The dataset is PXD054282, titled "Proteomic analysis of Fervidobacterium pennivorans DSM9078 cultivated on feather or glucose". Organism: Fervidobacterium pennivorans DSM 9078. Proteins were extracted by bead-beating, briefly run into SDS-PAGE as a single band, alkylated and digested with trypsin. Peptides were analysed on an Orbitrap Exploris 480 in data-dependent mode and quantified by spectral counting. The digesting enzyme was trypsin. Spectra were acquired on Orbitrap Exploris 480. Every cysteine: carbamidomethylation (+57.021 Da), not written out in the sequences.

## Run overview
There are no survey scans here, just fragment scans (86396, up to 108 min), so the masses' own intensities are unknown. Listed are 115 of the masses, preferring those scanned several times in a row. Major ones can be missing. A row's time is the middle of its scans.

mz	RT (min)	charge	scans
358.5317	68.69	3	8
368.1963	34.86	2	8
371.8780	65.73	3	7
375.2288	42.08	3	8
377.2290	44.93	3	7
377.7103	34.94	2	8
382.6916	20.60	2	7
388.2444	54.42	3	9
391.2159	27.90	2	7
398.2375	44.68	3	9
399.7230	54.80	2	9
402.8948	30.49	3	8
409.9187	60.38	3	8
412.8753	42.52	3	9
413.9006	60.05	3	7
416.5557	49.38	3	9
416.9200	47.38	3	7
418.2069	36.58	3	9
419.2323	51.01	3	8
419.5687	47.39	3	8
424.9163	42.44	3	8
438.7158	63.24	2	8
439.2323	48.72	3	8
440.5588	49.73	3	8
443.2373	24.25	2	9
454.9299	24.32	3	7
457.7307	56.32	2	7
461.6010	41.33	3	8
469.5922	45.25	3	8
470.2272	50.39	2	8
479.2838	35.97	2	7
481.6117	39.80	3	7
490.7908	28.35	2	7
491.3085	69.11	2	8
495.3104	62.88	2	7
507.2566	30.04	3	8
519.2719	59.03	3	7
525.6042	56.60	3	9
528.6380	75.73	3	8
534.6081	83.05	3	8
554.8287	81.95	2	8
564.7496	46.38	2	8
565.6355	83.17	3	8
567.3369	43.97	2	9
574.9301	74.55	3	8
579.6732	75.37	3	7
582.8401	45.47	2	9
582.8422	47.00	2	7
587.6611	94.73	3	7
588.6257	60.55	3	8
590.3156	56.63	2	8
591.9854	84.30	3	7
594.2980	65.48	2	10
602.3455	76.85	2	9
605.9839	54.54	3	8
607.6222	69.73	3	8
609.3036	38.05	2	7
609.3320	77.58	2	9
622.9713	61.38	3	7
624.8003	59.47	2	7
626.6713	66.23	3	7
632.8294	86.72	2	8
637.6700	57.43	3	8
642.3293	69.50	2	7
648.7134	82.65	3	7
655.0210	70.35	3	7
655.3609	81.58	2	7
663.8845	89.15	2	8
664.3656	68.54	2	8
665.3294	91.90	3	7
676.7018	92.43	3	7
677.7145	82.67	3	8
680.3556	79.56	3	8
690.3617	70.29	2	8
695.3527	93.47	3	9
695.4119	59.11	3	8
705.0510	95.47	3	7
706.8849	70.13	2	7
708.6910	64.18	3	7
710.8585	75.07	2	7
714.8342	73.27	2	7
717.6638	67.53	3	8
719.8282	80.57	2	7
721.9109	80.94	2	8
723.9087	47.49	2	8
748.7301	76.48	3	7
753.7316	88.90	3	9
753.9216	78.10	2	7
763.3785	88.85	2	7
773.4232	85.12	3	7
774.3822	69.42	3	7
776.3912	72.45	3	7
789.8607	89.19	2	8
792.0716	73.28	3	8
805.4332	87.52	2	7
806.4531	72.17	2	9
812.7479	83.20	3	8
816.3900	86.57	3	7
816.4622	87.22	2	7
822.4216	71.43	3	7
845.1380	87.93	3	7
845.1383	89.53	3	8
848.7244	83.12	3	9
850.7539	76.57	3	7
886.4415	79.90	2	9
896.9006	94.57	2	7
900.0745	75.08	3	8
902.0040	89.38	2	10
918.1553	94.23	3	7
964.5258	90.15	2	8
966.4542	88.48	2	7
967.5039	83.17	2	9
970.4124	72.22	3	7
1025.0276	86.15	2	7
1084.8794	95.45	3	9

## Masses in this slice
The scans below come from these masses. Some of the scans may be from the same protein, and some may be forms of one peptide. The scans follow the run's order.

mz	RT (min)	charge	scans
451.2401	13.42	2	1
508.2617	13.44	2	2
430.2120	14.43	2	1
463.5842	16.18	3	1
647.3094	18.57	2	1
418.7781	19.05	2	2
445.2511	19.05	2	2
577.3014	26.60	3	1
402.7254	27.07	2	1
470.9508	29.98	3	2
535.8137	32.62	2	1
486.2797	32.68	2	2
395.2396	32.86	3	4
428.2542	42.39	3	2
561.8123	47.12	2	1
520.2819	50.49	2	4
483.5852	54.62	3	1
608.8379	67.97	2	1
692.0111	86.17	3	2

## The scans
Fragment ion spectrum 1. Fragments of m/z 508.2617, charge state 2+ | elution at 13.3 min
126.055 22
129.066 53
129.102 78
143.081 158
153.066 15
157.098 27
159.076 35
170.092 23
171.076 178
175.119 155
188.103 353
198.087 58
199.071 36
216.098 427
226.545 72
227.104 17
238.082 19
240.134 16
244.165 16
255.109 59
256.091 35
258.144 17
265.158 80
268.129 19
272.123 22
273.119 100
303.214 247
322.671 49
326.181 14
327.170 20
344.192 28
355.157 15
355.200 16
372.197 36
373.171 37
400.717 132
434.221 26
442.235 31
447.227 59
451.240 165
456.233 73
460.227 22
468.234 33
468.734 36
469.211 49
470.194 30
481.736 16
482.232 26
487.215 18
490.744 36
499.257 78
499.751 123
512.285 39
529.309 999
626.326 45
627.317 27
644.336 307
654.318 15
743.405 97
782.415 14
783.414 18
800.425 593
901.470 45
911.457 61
First choice: NTGVDPEKR
Assignment confidence: very high
Fragment ions:
129.102: int(GV-CO)
157.098: int(GV)
159.076: int(TG)
175.119: y1
188.103: a2
198.087: b2-H2O
199.071: b2-NH3
216.098: b2
227.104: int(PE)
240.134: int(EK-H2O)
255.109: b3-H2O
256.091: b3-NH3
258.144: int(EK)
265.158: y4++
272.123: int(GVD)
273.119: b3
303.214: y2
322.671: y5++
355.157: b4-NH3
355.200: int(PEK)
373.171: int(TGVD)
400.717: y7++
442.235: y8-H2O++
451.240: y8++
487.215: b5
499.257: precursor-H2O++
499.751: precursor-NH3++
512.285: y4-NH3
529.309: y4
626.326: y5-H2O
644.336: y5
743.405: y6
782.415: y7-H2O
800.425: y7
901.470: y8

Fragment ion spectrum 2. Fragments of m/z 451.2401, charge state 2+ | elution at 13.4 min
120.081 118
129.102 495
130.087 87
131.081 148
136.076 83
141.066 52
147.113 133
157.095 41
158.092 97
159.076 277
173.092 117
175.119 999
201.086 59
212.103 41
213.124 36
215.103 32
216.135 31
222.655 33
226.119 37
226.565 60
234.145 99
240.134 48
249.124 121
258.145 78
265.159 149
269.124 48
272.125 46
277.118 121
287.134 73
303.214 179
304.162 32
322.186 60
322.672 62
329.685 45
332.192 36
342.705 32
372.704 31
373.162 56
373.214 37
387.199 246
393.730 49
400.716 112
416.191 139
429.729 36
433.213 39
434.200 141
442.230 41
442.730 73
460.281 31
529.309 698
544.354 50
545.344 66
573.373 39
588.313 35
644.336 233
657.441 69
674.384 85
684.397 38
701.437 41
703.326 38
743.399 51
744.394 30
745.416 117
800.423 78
Compared with scan 1, the neutral mass is about 114.04 Da lighter. Recurring here: that scan's y2, y4, y4++, y5, y5++, y6, y7 and y7++. Moved by the same mass: scan 1's b3 to 159.076 (b2 here).
First choice: TGVDPEKR
Assignment confidence: very high
Fragment ions:
129.102: int(GV-CO)
131.081: a2
141.066: b2-H2O
157.095: int(GV)
158.092: y1-NH3
159.076: b2
175.119: y1
215.103: int(VD)
240.134: b3-H2O
258.145: b3
265.159: y4++
272.125: int(GVD)
303.214: y2
322.672: y5++
400.716: y7++
442.730: precursor-NH3++
529.309: y4
644.336: y5
743.399: y6
800.423: y7

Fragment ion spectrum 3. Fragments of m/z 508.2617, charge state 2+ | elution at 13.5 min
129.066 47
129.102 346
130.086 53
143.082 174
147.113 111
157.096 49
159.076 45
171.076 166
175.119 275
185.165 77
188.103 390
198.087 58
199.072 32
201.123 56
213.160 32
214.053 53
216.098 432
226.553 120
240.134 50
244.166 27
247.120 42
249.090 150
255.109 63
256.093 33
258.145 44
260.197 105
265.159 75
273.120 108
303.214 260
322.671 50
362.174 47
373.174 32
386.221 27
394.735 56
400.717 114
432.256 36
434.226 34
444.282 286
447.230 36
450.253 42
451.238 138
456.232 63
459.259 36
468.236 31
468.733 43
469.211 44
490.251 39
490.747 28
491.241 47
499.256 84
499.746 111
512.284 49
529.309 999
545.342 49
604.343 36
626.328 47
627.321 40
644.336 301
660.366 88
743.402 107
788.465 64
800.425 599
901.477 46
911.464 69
Same precursor as scan 1 and at about the same time. Recurring here: that scan's y4++, y5, y5++, y6, y7, y7++, y8 and y8++.
First choice: NTGVDPEKR
Assignment confidence: very high
Fragment ions:
129.102: int(GV-CO)
157.096: int(GV)
159.076: int(TG)
175.119: y1
188.103: a2
198.087: b2-H2O
199.072: b2-NH3
216.098: b2
240.134: int(EK-H2O)
255.109: b3-H2O
256.093: b3-NH3
258.145: int(EK)
265.159: y4++
273.120: b3
303.214: y2
322.671: y5++
373.174: int(TGVD)
400.717: y7++
432.256: y3
451.238: y8++
499.256: precursor-H2O++
499.746: precursor-NH3++
512.284: y4-NH3
529.309: y4
626.328: y5-H2O
644.336: y5
743.402: y6
800.425: y7
901.477: y8

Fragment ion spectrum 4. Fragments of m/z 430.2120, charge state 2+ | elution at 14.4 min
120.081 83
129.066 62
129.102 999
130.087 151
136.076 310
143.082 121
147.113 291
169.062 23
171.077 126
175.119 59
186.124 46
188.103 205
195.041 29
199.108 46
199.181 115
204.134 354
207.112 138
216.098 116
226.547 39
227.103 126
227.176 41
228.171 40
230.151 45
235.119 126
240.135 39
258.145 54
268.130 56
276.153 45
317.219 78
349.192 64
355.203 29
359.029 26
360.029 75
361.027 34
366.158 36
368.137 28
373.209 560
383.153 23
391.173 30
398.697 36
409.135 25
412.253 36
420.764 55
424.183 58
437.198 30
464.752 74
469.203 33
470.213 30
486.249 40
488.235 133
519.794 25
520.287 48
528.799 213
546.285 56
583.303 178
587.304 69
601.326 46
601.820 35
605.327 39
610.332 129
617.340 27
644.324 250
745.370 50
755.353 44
Against scan 1, the neutral mass is about 156.10 Da lighter. Shared peaks include that scan's b2. Moved by the same mass: that scan's y2 to 147.113 (y1 here), y4 to 373.209 (y3 here), y5 to 488.235 (y4 here), y6 to 587.304 (y5 here), y7 to 644.324 (y6 here).
First choice: NTGVDPEK
Assignment confidence: very high
Fragment ions:
129.102: y1-H2O
130.087: y1-NH3
147.113: y1
188.103: a2
216.098: b2
258.145: y2-H2O
276.153: y2
373.209: y3
469.203: b5-H2O
488.235: y4
587.304: y5
644.324: y6
745.370: y7

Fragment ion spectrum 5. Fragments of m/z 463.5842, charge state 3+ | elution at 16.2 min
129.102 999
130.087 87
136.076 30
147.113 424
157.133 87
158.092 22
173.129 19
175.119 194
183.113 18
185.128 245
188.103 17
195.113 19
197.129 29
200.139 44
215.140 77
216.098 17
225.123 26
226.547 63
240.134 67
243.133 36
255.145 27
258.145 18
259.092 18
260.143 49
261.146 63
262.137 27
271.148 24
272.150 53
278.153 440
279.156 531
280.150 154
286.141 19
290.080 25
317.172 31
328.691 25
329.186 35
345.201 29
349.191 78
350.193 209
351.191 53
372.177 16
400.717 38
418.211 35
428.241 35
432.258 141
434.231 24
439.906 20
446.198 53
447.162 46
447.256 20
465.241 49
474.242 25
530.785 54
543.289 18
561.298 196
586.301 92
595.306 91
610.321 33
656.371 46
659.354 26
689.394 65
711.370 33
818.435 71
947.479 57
First choice: SQQKISQEELAK
Assignment confidence: very low
Fragment ions:
129.102: y1-H2O
130.087: y1-NH3
147.113: y1
188.103: a2
200.139: y2-H2O
216.098: b2
400.717: b7++
465.241: b8++
586.301: b10++

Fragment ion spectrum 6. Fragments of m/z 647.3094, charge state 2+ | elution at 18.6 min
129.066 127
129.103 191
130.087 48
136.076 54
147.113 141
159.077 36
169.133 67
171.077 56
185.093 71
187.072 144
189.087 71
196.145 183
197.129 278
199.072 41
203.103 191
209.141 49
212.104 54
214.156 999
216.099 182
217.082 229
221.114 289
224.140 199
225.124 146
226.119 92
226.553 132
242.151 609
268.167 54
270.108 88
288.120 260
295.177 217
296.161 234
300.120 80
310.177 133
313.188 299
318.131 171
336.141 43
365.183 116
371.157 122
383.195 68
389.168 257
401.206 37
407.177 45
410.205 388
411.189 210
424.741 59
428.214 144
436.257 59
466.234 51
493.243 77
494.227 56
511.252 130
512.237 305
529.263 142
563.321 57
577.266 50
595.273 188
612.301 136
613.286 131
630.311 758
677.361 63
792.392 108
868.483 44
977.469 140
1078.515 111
First choice: TNTGQDNGPVYK
Assignment confidence: high
Fragment ions:
129.103: y1-H2O
130.087: y1-NH3
136.076: Y immonium
147.113: y1
199.072: b2-NH3
216.099: b2
300.120: b3-NH3
310.177: y2
563.321: y5
677.361: y6
792.392: y7
977.469: y9
1078.515: y10

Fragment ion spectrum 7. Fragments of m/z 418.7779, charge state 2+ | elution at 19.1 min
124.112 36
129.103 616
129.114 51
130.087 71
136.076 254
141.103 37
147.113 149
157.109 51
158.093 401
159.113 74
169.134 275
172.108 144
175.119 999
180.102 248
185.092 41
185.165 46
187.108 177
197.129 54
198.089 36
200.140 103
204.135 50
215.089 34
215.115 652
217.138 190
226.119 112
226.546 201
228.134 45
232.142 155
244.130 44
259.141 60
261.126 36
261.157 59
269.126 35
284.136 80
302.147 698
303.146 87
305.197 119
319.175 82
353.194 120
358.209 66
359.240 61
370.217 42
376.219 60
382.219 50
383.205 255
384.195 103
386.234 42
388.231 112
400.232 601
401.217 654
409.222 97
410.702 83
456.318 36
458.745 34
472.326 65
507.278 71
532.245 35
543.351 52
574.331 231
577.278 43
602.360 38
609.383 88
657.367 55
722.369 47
First choice: KVHIALR
Assignment confidence: high
Fragment ions:
129.114: R immonium
157.109: y1-H2O
158.093: y1-NH3
175.119: y1
305.197: y5++
359.240: y3
472.326: y4
609.383: y5

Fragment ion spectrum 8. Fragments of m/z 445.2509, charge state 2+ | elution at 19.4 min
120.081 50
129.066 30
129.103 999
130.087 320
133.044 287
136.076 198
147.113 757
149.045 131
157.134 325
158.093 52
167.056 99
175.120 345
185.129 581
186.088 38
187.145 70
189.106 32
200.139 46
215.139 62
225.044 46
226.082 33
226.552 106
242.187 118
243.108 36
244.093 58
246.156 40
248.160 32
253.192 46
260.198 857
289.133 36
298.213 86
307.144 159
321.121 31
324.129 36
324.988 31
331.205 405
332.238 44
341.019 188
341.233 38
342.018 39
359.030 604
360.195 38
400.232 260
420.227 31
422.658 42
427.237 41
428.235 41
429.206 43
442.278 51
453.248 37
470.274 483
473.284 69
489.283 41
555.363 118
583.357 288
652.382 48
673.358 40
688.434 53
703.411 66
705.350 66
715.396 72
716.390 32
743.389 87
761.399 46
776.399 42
First choice: RALEICK
Assignment confidence: high
Fragment ions:
129.103: y1-H2O
130.087: y1-NH3
133.044: C(cam) immonium
147.113: y1
289.133: y2-H2O
307.144: y2
341.233: b3
420.227: y3
442.278: a4
453.248: b4-NH3
470.274: b4
555.363: a5
583.357: b5
715.396: a6
743.389: b6

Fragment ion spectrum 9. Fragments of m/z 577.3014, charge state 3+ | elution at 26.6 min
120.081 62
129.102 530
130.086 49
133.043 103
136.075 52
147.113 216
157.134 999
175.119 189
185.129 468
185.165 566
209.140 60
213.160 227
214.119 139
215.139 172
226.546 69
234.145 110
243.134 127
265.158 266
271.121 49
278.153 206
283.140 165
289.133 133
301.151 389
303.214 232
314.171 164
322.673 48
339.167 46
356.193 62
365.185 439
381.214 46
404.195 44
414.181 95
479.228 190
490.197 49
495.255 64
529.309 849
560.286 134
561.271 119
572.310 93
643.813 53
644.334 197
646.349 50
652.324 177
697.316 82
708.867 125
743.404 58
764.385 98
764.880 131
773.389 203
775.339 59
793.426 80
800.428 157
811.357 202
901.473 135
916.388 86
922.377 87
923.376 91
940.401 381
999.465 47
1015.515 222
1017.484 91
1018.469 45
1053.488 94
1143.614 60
Against scan 1, the neutral mass is about 714.37 Da heavier. The peaks in common include that scan's y2, y4, y4++, y5, y5++, y6, y7 and y8.
First choice: ALEICKNTGVDPEKR
Assignment confidence: very high
Fragment ions:
133.043: C(cam) immonium
157.134: a2
175.119: y1
185.129: b2
215.139: int(LE-CO)
243.134: int(LE)
265.158: y4++
289.133: int(CK)
303.214: y2
314.171: b3
322.673: y5++
529.309: y4
572.310: y10++
643.813: y11-NH3++
644.334: y5
652.324: y11++
708.867: y12++
743.404: y6
764.385: y13-H2O++
764.880: y13-NH3++
773.389: y13++
800.428: y7
901.473: y8
1015.515: y9
1143.614: y10
Probable second peptide in the scan: VLENSDNFSK (2+), giving y1 147.113, b2 213.160, y2 234.145, y3 381.214, y4 495.255, y6 697.316, y7 811.357, y8 940.401, y9 1053.488

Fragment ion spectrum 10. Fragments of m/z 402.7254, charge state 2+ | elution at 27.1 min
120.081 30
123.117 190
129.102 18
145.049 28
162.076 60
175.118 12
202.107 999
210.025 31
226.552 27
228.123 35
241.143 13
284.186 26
First choice: not identified

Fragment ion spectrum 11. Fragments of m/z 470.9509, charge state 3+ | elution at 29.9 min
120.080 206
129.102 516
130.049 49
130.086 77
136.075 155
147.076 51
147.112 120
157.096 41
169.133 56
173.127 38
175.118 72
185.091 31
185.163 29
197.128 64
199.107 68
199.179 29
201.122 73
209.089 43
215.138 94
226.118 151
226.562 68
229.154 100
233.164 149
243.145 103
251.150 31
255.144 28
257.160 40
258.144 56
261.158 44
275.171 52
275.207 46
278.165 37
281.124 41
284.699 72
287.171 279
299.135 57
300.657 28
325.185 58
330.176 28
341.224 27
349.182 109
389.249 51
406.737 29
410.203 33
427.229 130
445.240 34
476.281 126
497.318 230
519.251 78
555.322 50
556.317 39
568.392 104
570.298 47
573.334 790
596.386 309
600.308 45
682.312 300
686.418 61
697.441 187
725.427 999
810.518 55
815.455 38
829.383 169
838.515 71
First choice: ARIVGVEIPSNKK
Assignment confidence: very high
Fragment ions:
129.102: y1-H2O
130.086: y1-NH3
147.112: y1
157.096: int(VG)
185.091: int(PS)
243.145: int(NK)
275.207: y2
278.165: y5-H2O++
281.124: int(PSN-H2O)
287.171: y5++
299.135: int(PSN)
330.176: int(SNK)
389.249: y3
427.229: int(PSNK)
476.281: y4
497.318: b5
555.322: y5-H2O
568.392: a6
573.334: y5
596.386: b6
686.418: y6
725.427: b7
810.518: a8
815.455: y7
838.515: b8

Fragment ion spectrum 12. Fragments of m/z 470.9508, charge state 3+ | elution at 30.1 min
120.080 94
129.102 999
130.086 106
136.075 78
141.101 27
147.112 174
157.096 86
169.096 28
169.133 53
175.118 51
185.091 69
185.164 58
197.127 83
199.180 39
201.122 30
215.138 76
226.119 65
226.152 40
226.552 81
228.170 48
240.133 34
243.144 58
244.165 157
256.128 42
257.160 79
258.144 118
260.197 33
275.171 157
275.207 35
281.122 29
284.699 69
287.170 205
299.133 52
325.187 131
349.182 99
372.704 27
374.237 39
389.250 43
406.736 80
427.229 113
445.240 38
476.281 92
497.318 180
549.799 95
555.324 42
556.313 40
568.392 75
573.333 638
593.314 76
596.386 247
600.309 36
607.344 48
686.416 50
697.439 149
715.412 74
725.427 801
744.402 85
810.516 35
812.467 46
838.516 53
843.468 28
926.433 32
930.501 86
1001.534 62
The same precursor as scan 11 and at about the same time. The peaks in common include scan 11's b8, y1, y2, y3, y4, y5, y5++ and y6.
First choice: ARIVGVEIPSNKK
Assignment confidence: very high
Fragment ions:
129.102: y1-H2O
130.086: y1-NH3
147.112: y1
275.207: y2
281.122: int(PSN-H2O)
287.170: y5++
299.133: int(PSN)
389.250: y3
427.229: int(PSNK)
476.281: y4
497.318: b5
555.324: y5-H2O
556.313: y5-NH3
568.392: a6
573.333: y5
596.386: b6
686.416: y6
725.427: b7
810.516: a8
838.516: b8
Probable second peptide in the scan: VKSPASVHAEFLK (3+), giving b2 228.170, y2 260.197, y5 607.344, y6 744.402, y7 843.468, y8 930.501, y9 1001.534

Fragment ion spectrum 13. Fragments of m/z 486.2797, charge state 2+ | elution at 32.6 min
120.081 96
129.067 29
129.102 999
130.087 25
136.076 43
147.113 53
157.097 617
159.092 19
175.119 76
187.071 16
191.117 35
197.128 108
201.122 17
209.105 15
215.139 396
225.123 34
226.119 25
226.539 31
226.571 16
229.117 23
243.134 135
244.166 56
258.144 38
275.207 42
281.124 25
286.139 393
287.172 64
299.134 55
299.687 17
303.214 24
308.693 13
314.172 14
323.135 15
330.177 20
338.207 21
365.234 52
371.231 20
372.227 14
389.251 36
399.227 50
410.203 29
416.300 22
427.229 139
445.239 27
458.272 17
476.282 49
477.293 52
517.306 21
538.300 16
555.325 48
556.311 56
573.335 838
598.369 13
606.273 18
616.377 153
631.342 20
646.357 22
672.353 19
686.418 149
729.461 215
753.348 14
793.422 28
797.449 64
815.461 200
Against scan 12, this peptide measures about 439.29 Da lighter. Shared peaks include that scan's y1, y2, y3, y4, y5, y5++ and y6. Moved by the same mass: that scan's b6 to 157.097 (b2 here), b7 to 286.139 (b3 here), b8 to 399.227 (b4 here).
First choice: GVEIPSNKK
Assignment confidence: very high
Fragment ions:
129.102: a2
130.087: y1-NH3
147.113: y1
157.097: b2
201.122: int(VE-CO)
215.139: int(EI-CO)
225.123: int(EI-H2O)
229.117: int(VE)
243.134: int(EI)
258.144: a3
275.207: y2
281.124: int(PSN-H2O)
286.139: b3
287.172: y5++
299.134: int(PSN)
330.177: int(SNK)
371.231: a4
372.227: y3-NH3
389.251: y3
399.227: b4
427.229: int(PSNK)
458.272: y4-H2O
476.282: y4
555.325: y5-H2O
556.311: y5-NH3
573.335: y5
686.418: y6
797.449: y7-H2O
815.461: y7

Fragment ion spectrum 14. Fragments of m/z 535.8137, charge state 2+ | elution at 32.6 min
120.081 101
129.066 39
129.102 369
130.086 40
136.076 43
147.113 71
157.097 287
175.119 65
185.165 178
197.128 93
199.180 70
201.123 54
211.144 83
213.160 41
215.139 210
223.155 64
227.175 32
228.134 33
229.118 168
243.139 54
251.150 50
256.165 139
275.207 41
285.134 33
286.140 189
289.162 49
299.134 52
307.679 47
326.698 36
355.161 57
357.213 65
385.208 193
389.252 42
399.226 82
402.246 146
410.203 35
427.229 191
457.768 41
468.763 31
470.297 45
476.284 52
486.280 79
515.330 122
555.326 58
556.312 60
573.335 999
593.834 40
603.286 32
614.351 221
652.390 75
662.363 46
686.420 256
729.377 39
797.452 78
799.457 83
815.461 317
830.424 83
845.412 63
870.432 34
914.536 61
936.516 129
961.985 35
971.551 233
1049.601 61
Relative to scan 13, this peptide measures about 99.07 Da heavier. Shared peaks include scan 13's y1, y2, y3, y4, y5, y6 and y7. Shifted by that mass: scan 13's b2 to 256.165 (b3 here), b3 to 385.208 (b4 here).
First choice: VGVEIPSNKK
Assignment confidence: very high
Fragment ions:
129.102: a2
130.086: y1-NH3
147.113: y1
157.097: b2
201.123: int(VE-CO)
211.144: int(IP)
229.118: int(VE)
256.165: b3
275.207: y2
286.140: int(GVE)
299.134: int(PSN)
357.213: a4
385.208: b4
389.252: y3
399.226: y7-H2O++
427.229: int(PSNK)
457.768: y8++
476.284: y4
486.280: y9++
555.326: y5-H2O
556.312: y5-NH3
573.335: y5
686.420: y6
797.452: y7-H2O
815.461: y7
914.536: y8
971.551: y9

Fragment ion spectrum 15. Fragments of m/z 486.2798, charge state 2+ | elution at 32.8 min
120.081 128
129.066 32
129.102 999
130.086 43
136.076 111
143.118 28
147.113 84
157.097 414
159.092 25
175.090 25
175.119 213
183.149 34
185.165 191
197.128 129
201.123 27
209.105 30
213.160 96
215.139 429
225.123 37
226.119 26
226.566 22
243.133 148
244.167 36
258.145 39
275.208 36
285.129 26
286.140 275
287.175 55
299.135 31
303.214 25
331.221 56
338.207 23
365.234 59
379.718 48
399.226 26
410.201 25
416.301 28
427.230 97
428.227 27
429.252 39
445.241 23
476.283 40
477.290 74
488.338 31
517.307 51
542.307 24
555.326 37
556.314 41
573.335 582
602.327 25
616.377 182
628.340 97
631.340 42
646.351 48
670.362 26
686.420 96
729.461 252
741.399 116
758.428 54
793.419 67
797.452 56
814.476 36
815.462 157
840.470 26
Same precursor as scan 13 and at about the same time. Shared peaks include that scan's b4, y1, y2, y4, y5, y5++, y6 and y7.
First choice: GVEIPSNKK
Assignment confidence: very high
Fragment ions:
129.102: a2
130.086: y1-NH3
147.113: y1
157.097: b2
215.139: int(EI-CO)
225.123: int(EI-H2O)
243.133: int(EI)
258.145: a3
275.208: y2
286.140: b3
287.175: y5++
299.135: int(PSN)
399.226: b4
427.230: int(PSNK)
476.283: y4
555.326: y5-H2O
556.314: y5-NH3
573.335: y5
686.420: y6
797.452: y7-H2O
815.462: y7

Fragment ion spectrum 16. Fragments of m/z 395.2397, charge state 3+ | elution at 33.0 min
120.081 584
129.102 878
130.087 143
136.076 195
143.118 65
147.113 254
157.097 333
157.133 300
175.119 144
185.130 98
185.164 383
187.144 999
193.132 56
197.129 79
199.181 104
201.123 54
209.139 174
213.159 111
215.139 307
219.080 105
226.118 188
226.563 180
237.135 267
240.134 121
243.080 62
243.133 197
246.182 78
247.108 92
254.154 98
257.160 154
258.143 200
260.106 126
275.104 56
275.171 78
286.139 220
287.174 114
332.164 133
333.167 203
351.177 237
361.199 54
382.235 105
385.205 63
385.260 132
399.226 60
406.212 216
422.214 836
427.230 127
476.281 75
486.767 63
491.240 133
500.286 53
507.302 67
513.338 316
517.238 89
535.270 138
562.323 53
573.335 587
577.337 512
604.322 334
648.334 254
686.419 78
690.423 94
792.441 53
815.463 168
Compared with scan 14, this peptide measures about 113.08 Da heavier. Recurring here: scan 14's y1, y4, y5, y6 and y7.
First choice: IVGVEIPSNKK
Assignment confidence: very high
Fragment ions:
129.102: y1-H2O
130.087: y1-NH3
147.113: y1
185.164: a2
213.159: b2
287.174: y5++
399.226: y7-H2O++
476.281: y4
573.335: y5
686.419: y6
690.423: b7-H2O
815.463: y7

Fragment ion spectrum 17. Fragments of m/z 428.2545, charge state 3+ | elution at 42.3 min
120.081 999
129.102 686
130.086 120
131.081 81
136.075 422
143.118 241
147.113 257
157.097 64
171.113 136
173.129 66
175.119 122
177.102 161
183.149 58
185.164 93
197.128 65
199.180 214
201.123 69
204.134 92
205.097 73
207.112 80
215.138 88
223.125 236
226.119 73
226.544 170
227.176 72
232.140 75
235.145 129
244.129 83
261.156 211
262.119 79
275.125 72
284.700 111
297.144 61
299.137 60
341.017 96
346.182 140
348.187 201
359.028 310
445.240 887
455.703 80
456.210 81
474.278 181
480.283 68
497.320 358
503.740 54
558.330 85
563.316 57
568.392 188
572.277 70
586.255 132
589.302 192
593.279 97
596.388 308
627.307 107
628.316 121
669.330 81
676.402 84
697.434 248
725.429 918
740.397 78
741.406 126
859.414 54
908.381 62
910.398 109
Compared with scan 12, the neutral mass is about 128.09 Da lighter. The peaks in common include that scan's b5, b6, b7 and y1. Shifted by that mass, divided by the ion's charge: scan 12's y3 to 261.156 (y2 here), y4 to 348.187 (y3 here), y5 to 445.240 (y4 here), y5++ to 223.125 (y4++ here), y6 to 558.330 (y5 here).
First choice: ARIVGVEIPSNK
Assignment confidence: very high
Fragment ions:
129.102: y1-H2O
130.086: y1-NH3
131.081: y2++
147.113: y1
223.125: y4++
244.129: y2-NH3
261.156: y2
299.137: int(PSN)
348.187: y3
445.240: y4
497.320: b5
558.330: y5
568.392: a6
596.388: b6
697.434: a7
725.429: b7

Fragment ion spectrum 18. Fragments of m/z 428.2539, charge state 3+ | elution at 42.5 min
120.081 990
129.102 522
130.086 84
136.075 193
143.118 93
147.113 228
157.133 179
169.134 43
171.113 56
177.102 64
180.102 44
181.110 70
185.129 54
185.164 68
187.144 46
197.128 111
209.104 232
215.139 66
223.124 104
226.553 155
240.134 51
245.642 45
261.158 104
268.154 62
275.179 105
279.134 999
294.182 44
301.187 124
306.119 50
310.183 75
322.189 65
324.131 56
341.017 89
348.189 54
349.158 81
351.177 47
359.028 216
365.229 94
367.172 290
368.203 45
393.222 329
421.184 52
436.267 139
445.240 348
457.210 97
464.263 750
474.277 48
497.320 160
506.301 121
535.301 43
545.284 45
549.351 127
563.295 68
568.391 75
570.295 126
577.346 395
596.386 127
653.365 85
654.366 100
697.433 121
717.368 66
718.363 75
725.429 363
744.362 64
Same precursor as scan 17 and at about the same time. Recurring here: that scan's b5, b6, b7, y1, y2, y3, y4 and y4++.
First choice: ARIVGVEIPSNK
Assignment confidence: very high
Fragment ions:
129.102: y1-H2O
130.086: y1-NH3
147.113: y1
223.124: y4++
261.158: y2
348.189: y3
445.240: y4
497.320: b5
568.391: a6
596.386: b6
697.433: a7
725.429: b7
Probable second peptide in the scan: AHTGPVFLM(ox)YK (3+), giving b2 209.104, b4 367.172, y3 457.210, b6 563.295, y4 570.295, y5 717.368

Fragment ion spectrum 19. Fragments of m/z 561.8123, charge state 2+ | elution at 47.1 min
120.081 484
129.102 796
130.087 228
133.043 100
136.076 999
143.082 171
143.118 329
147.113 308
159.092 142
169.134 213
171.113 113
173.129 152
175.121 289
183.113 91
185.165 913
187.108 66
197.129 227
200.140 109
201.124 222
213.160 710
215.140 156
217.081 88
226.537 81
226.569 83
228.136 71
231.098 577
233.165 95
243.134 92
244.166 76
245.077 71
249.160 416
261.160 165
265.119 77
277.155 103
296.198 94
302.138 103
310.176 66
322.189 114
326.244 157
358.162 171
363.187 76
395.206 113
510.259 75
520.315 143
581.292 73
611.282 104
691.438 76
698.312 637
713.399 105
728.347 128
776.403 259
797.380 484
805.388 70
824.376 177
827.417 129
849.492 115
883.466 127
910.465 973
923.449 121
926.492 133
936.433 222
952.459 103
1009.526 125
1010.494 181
First choice: IVLVSSEGYR
Assignment confidence: very high
Fragment ions:
136.076: Y immonium
175.121: y1
185.165: a2
213.160: b2
326.244: b3
395.206: y3
611.282: y5
698.312: y6
797.380: y7
910.465: y8
1009.526: y9

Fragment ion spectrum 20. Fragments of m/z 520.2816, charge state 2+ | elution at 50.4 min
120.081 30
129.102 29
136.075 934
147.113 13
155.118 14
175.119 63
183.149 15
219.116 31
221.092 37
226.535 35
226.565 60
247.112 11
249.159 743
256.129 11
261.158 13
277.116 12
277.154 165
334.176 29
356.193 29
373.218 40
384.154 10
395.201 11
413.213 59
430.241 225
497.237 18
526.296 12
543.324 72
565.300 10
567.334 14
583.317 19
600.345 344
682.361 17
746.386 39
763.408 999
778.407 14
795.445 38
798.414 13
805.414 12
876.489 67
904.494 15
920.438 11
First choice: YIYGIGPTR
Assignment confidence: very high
Fragment ions:
136.075: Y immonium
175.119: y1
221.092: int(YG)
249.159: a2
256.129: int(GPT)
277.154: b2
334.176: int(IYG)
356.193: y3-NH3
373.218: y3
413.213: y4-NH3
430.241: y4
497.237: b4
526.296: y5-NH3
543.324: y5
583.317: y6-NH3
600.345: y6
746.386: b7-H2O
763.408: y7
876.489: y8

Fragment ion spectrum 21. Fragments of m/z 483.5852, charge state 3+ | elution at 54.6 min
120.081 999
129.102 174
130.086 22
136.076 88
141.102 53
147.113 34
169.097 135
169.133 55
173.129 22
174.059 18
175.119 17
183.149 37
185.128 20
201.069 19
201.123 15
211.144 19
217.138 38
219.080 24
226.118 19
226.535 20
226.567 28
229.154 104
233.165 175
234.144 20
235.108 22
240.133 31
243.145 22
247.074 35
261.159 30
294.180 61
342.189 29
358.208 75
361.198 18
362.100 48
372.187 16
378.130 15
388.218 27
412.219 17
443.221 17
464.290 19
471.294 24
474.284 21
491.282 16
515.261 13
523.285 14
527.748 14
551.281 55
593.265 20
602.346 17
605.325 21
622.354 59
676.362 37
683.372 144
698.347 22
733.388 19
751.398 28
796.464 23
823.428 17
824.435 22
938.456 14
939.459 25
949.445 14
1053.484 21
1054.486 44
First choice: none found

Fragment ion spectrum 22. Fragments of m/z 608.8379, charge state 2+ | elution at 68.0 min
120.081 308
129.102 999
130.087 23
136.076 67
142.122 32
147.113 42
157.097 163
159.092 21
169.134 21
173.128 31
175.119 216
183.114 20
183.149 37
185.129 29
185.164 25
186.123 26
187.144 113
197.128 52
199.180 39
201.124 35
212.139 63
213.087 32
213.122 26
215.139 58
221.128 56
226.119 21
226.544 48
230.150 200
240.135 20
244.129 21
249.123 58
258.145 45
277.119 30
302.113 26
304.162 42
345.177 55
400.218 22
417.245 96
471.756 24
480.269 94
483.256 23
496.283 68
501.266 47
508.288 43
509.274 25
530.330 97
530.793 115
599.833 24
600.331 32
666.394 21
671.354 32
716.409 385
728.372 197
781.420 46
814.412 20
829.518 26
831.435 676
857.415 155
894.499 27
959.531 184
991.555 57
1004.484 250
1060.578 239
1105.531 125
First choice: no confident match
Seems to contain ions of: ITFEGYGYIR (2+), giving y1 175.119, b2 215.139, y4 508.288, y5 671.354, y6 728.372, y7 857.415, y8 1004.484, y9 1105.531

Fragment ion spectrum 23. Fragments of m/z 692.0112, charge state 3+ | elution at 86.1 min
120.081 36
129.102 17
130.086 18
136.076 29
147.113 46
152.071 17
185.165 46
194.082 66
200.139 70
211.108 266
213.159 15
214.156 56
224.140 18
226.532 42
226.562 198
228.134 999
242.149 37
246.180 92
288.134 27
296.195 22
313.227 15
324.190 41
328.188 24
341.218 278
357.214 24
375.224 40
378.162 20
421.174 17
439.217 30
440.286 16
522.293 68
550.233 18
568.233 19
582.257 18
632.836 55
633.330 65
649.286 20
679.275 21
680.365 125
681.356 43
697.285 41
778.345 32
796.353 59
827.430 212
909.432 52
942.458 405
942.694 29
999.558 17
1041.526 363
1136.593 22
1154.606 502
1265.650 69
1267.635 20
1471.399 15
First choice: unknown
Seems to contain ions of: VQLVDFGTFEVK (2+), giving y1 147.113, b2 228.134, y2 246.180, b3 341.218, y3 375.224, b4 440.286, y4 522.293, y6 680.365, y7 827.430, y8 942.458, y9 1041.526, y10 1154.606

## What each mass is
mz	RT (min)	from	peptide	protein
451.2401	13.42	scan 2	TGVDPEKR	rpsM
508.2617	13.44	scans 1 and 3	NTGVDPEKR	rpsM
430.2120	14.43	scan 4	NTGVDPEK	rpsM
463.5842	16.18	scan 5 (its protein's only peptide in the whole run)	SQQKISQEELAK (only a guess)	XRE family transcriptional regulator (A0A7V4NG24), if the peptide is right (rests on one peptide)
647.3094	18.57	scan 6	TNTGQDNGPVYK	Short-chain dehydrogenase (H9UCC9)
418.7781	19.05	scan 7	KVHIALR	rpsM
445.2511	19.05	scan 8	RALEICK	rpsM
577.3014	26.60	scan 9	ALEICKNTGVDPEKR	rpsM
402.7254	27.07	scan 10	no label	-
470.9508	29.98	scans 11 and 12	ARIVGVEIPSNKK	rpsM
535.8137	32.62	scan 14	VGVEIPSNKK	rpsM
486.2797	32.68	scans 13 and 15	GVEIPSNKK	rpsM
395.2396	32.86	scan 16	IVGVEIPSNKK	rpsM
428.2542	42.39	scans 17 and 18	ARIVGVEIPSNK	rpsM
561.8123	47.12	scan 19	IVLVSSEGYR	Short-chain dehydrogenase (H9UCC9)
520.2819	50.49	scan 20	YIYGIGPTR	rpsM
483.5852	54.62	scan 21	no label	-
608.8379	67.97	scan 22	no label	-
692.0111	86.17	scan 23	no label	-

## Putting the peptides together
- Scans 1, 2, 3, 4, 7, 8, 9, 11, 12, 13, 14, 15, 16, 17, 18 and 20: 12 peptides of Small ribosomal subunit protein uS13 (rpsM, H9UD72). These scans cover residues 2-44 of its 123 residues.
- Scans 6 and 19: 2 peptides of Short-chain dehydrogenase (Ferpe_1065, H9UCC9). These scans cover residues 172-181 and 242-253 of its 326 residues.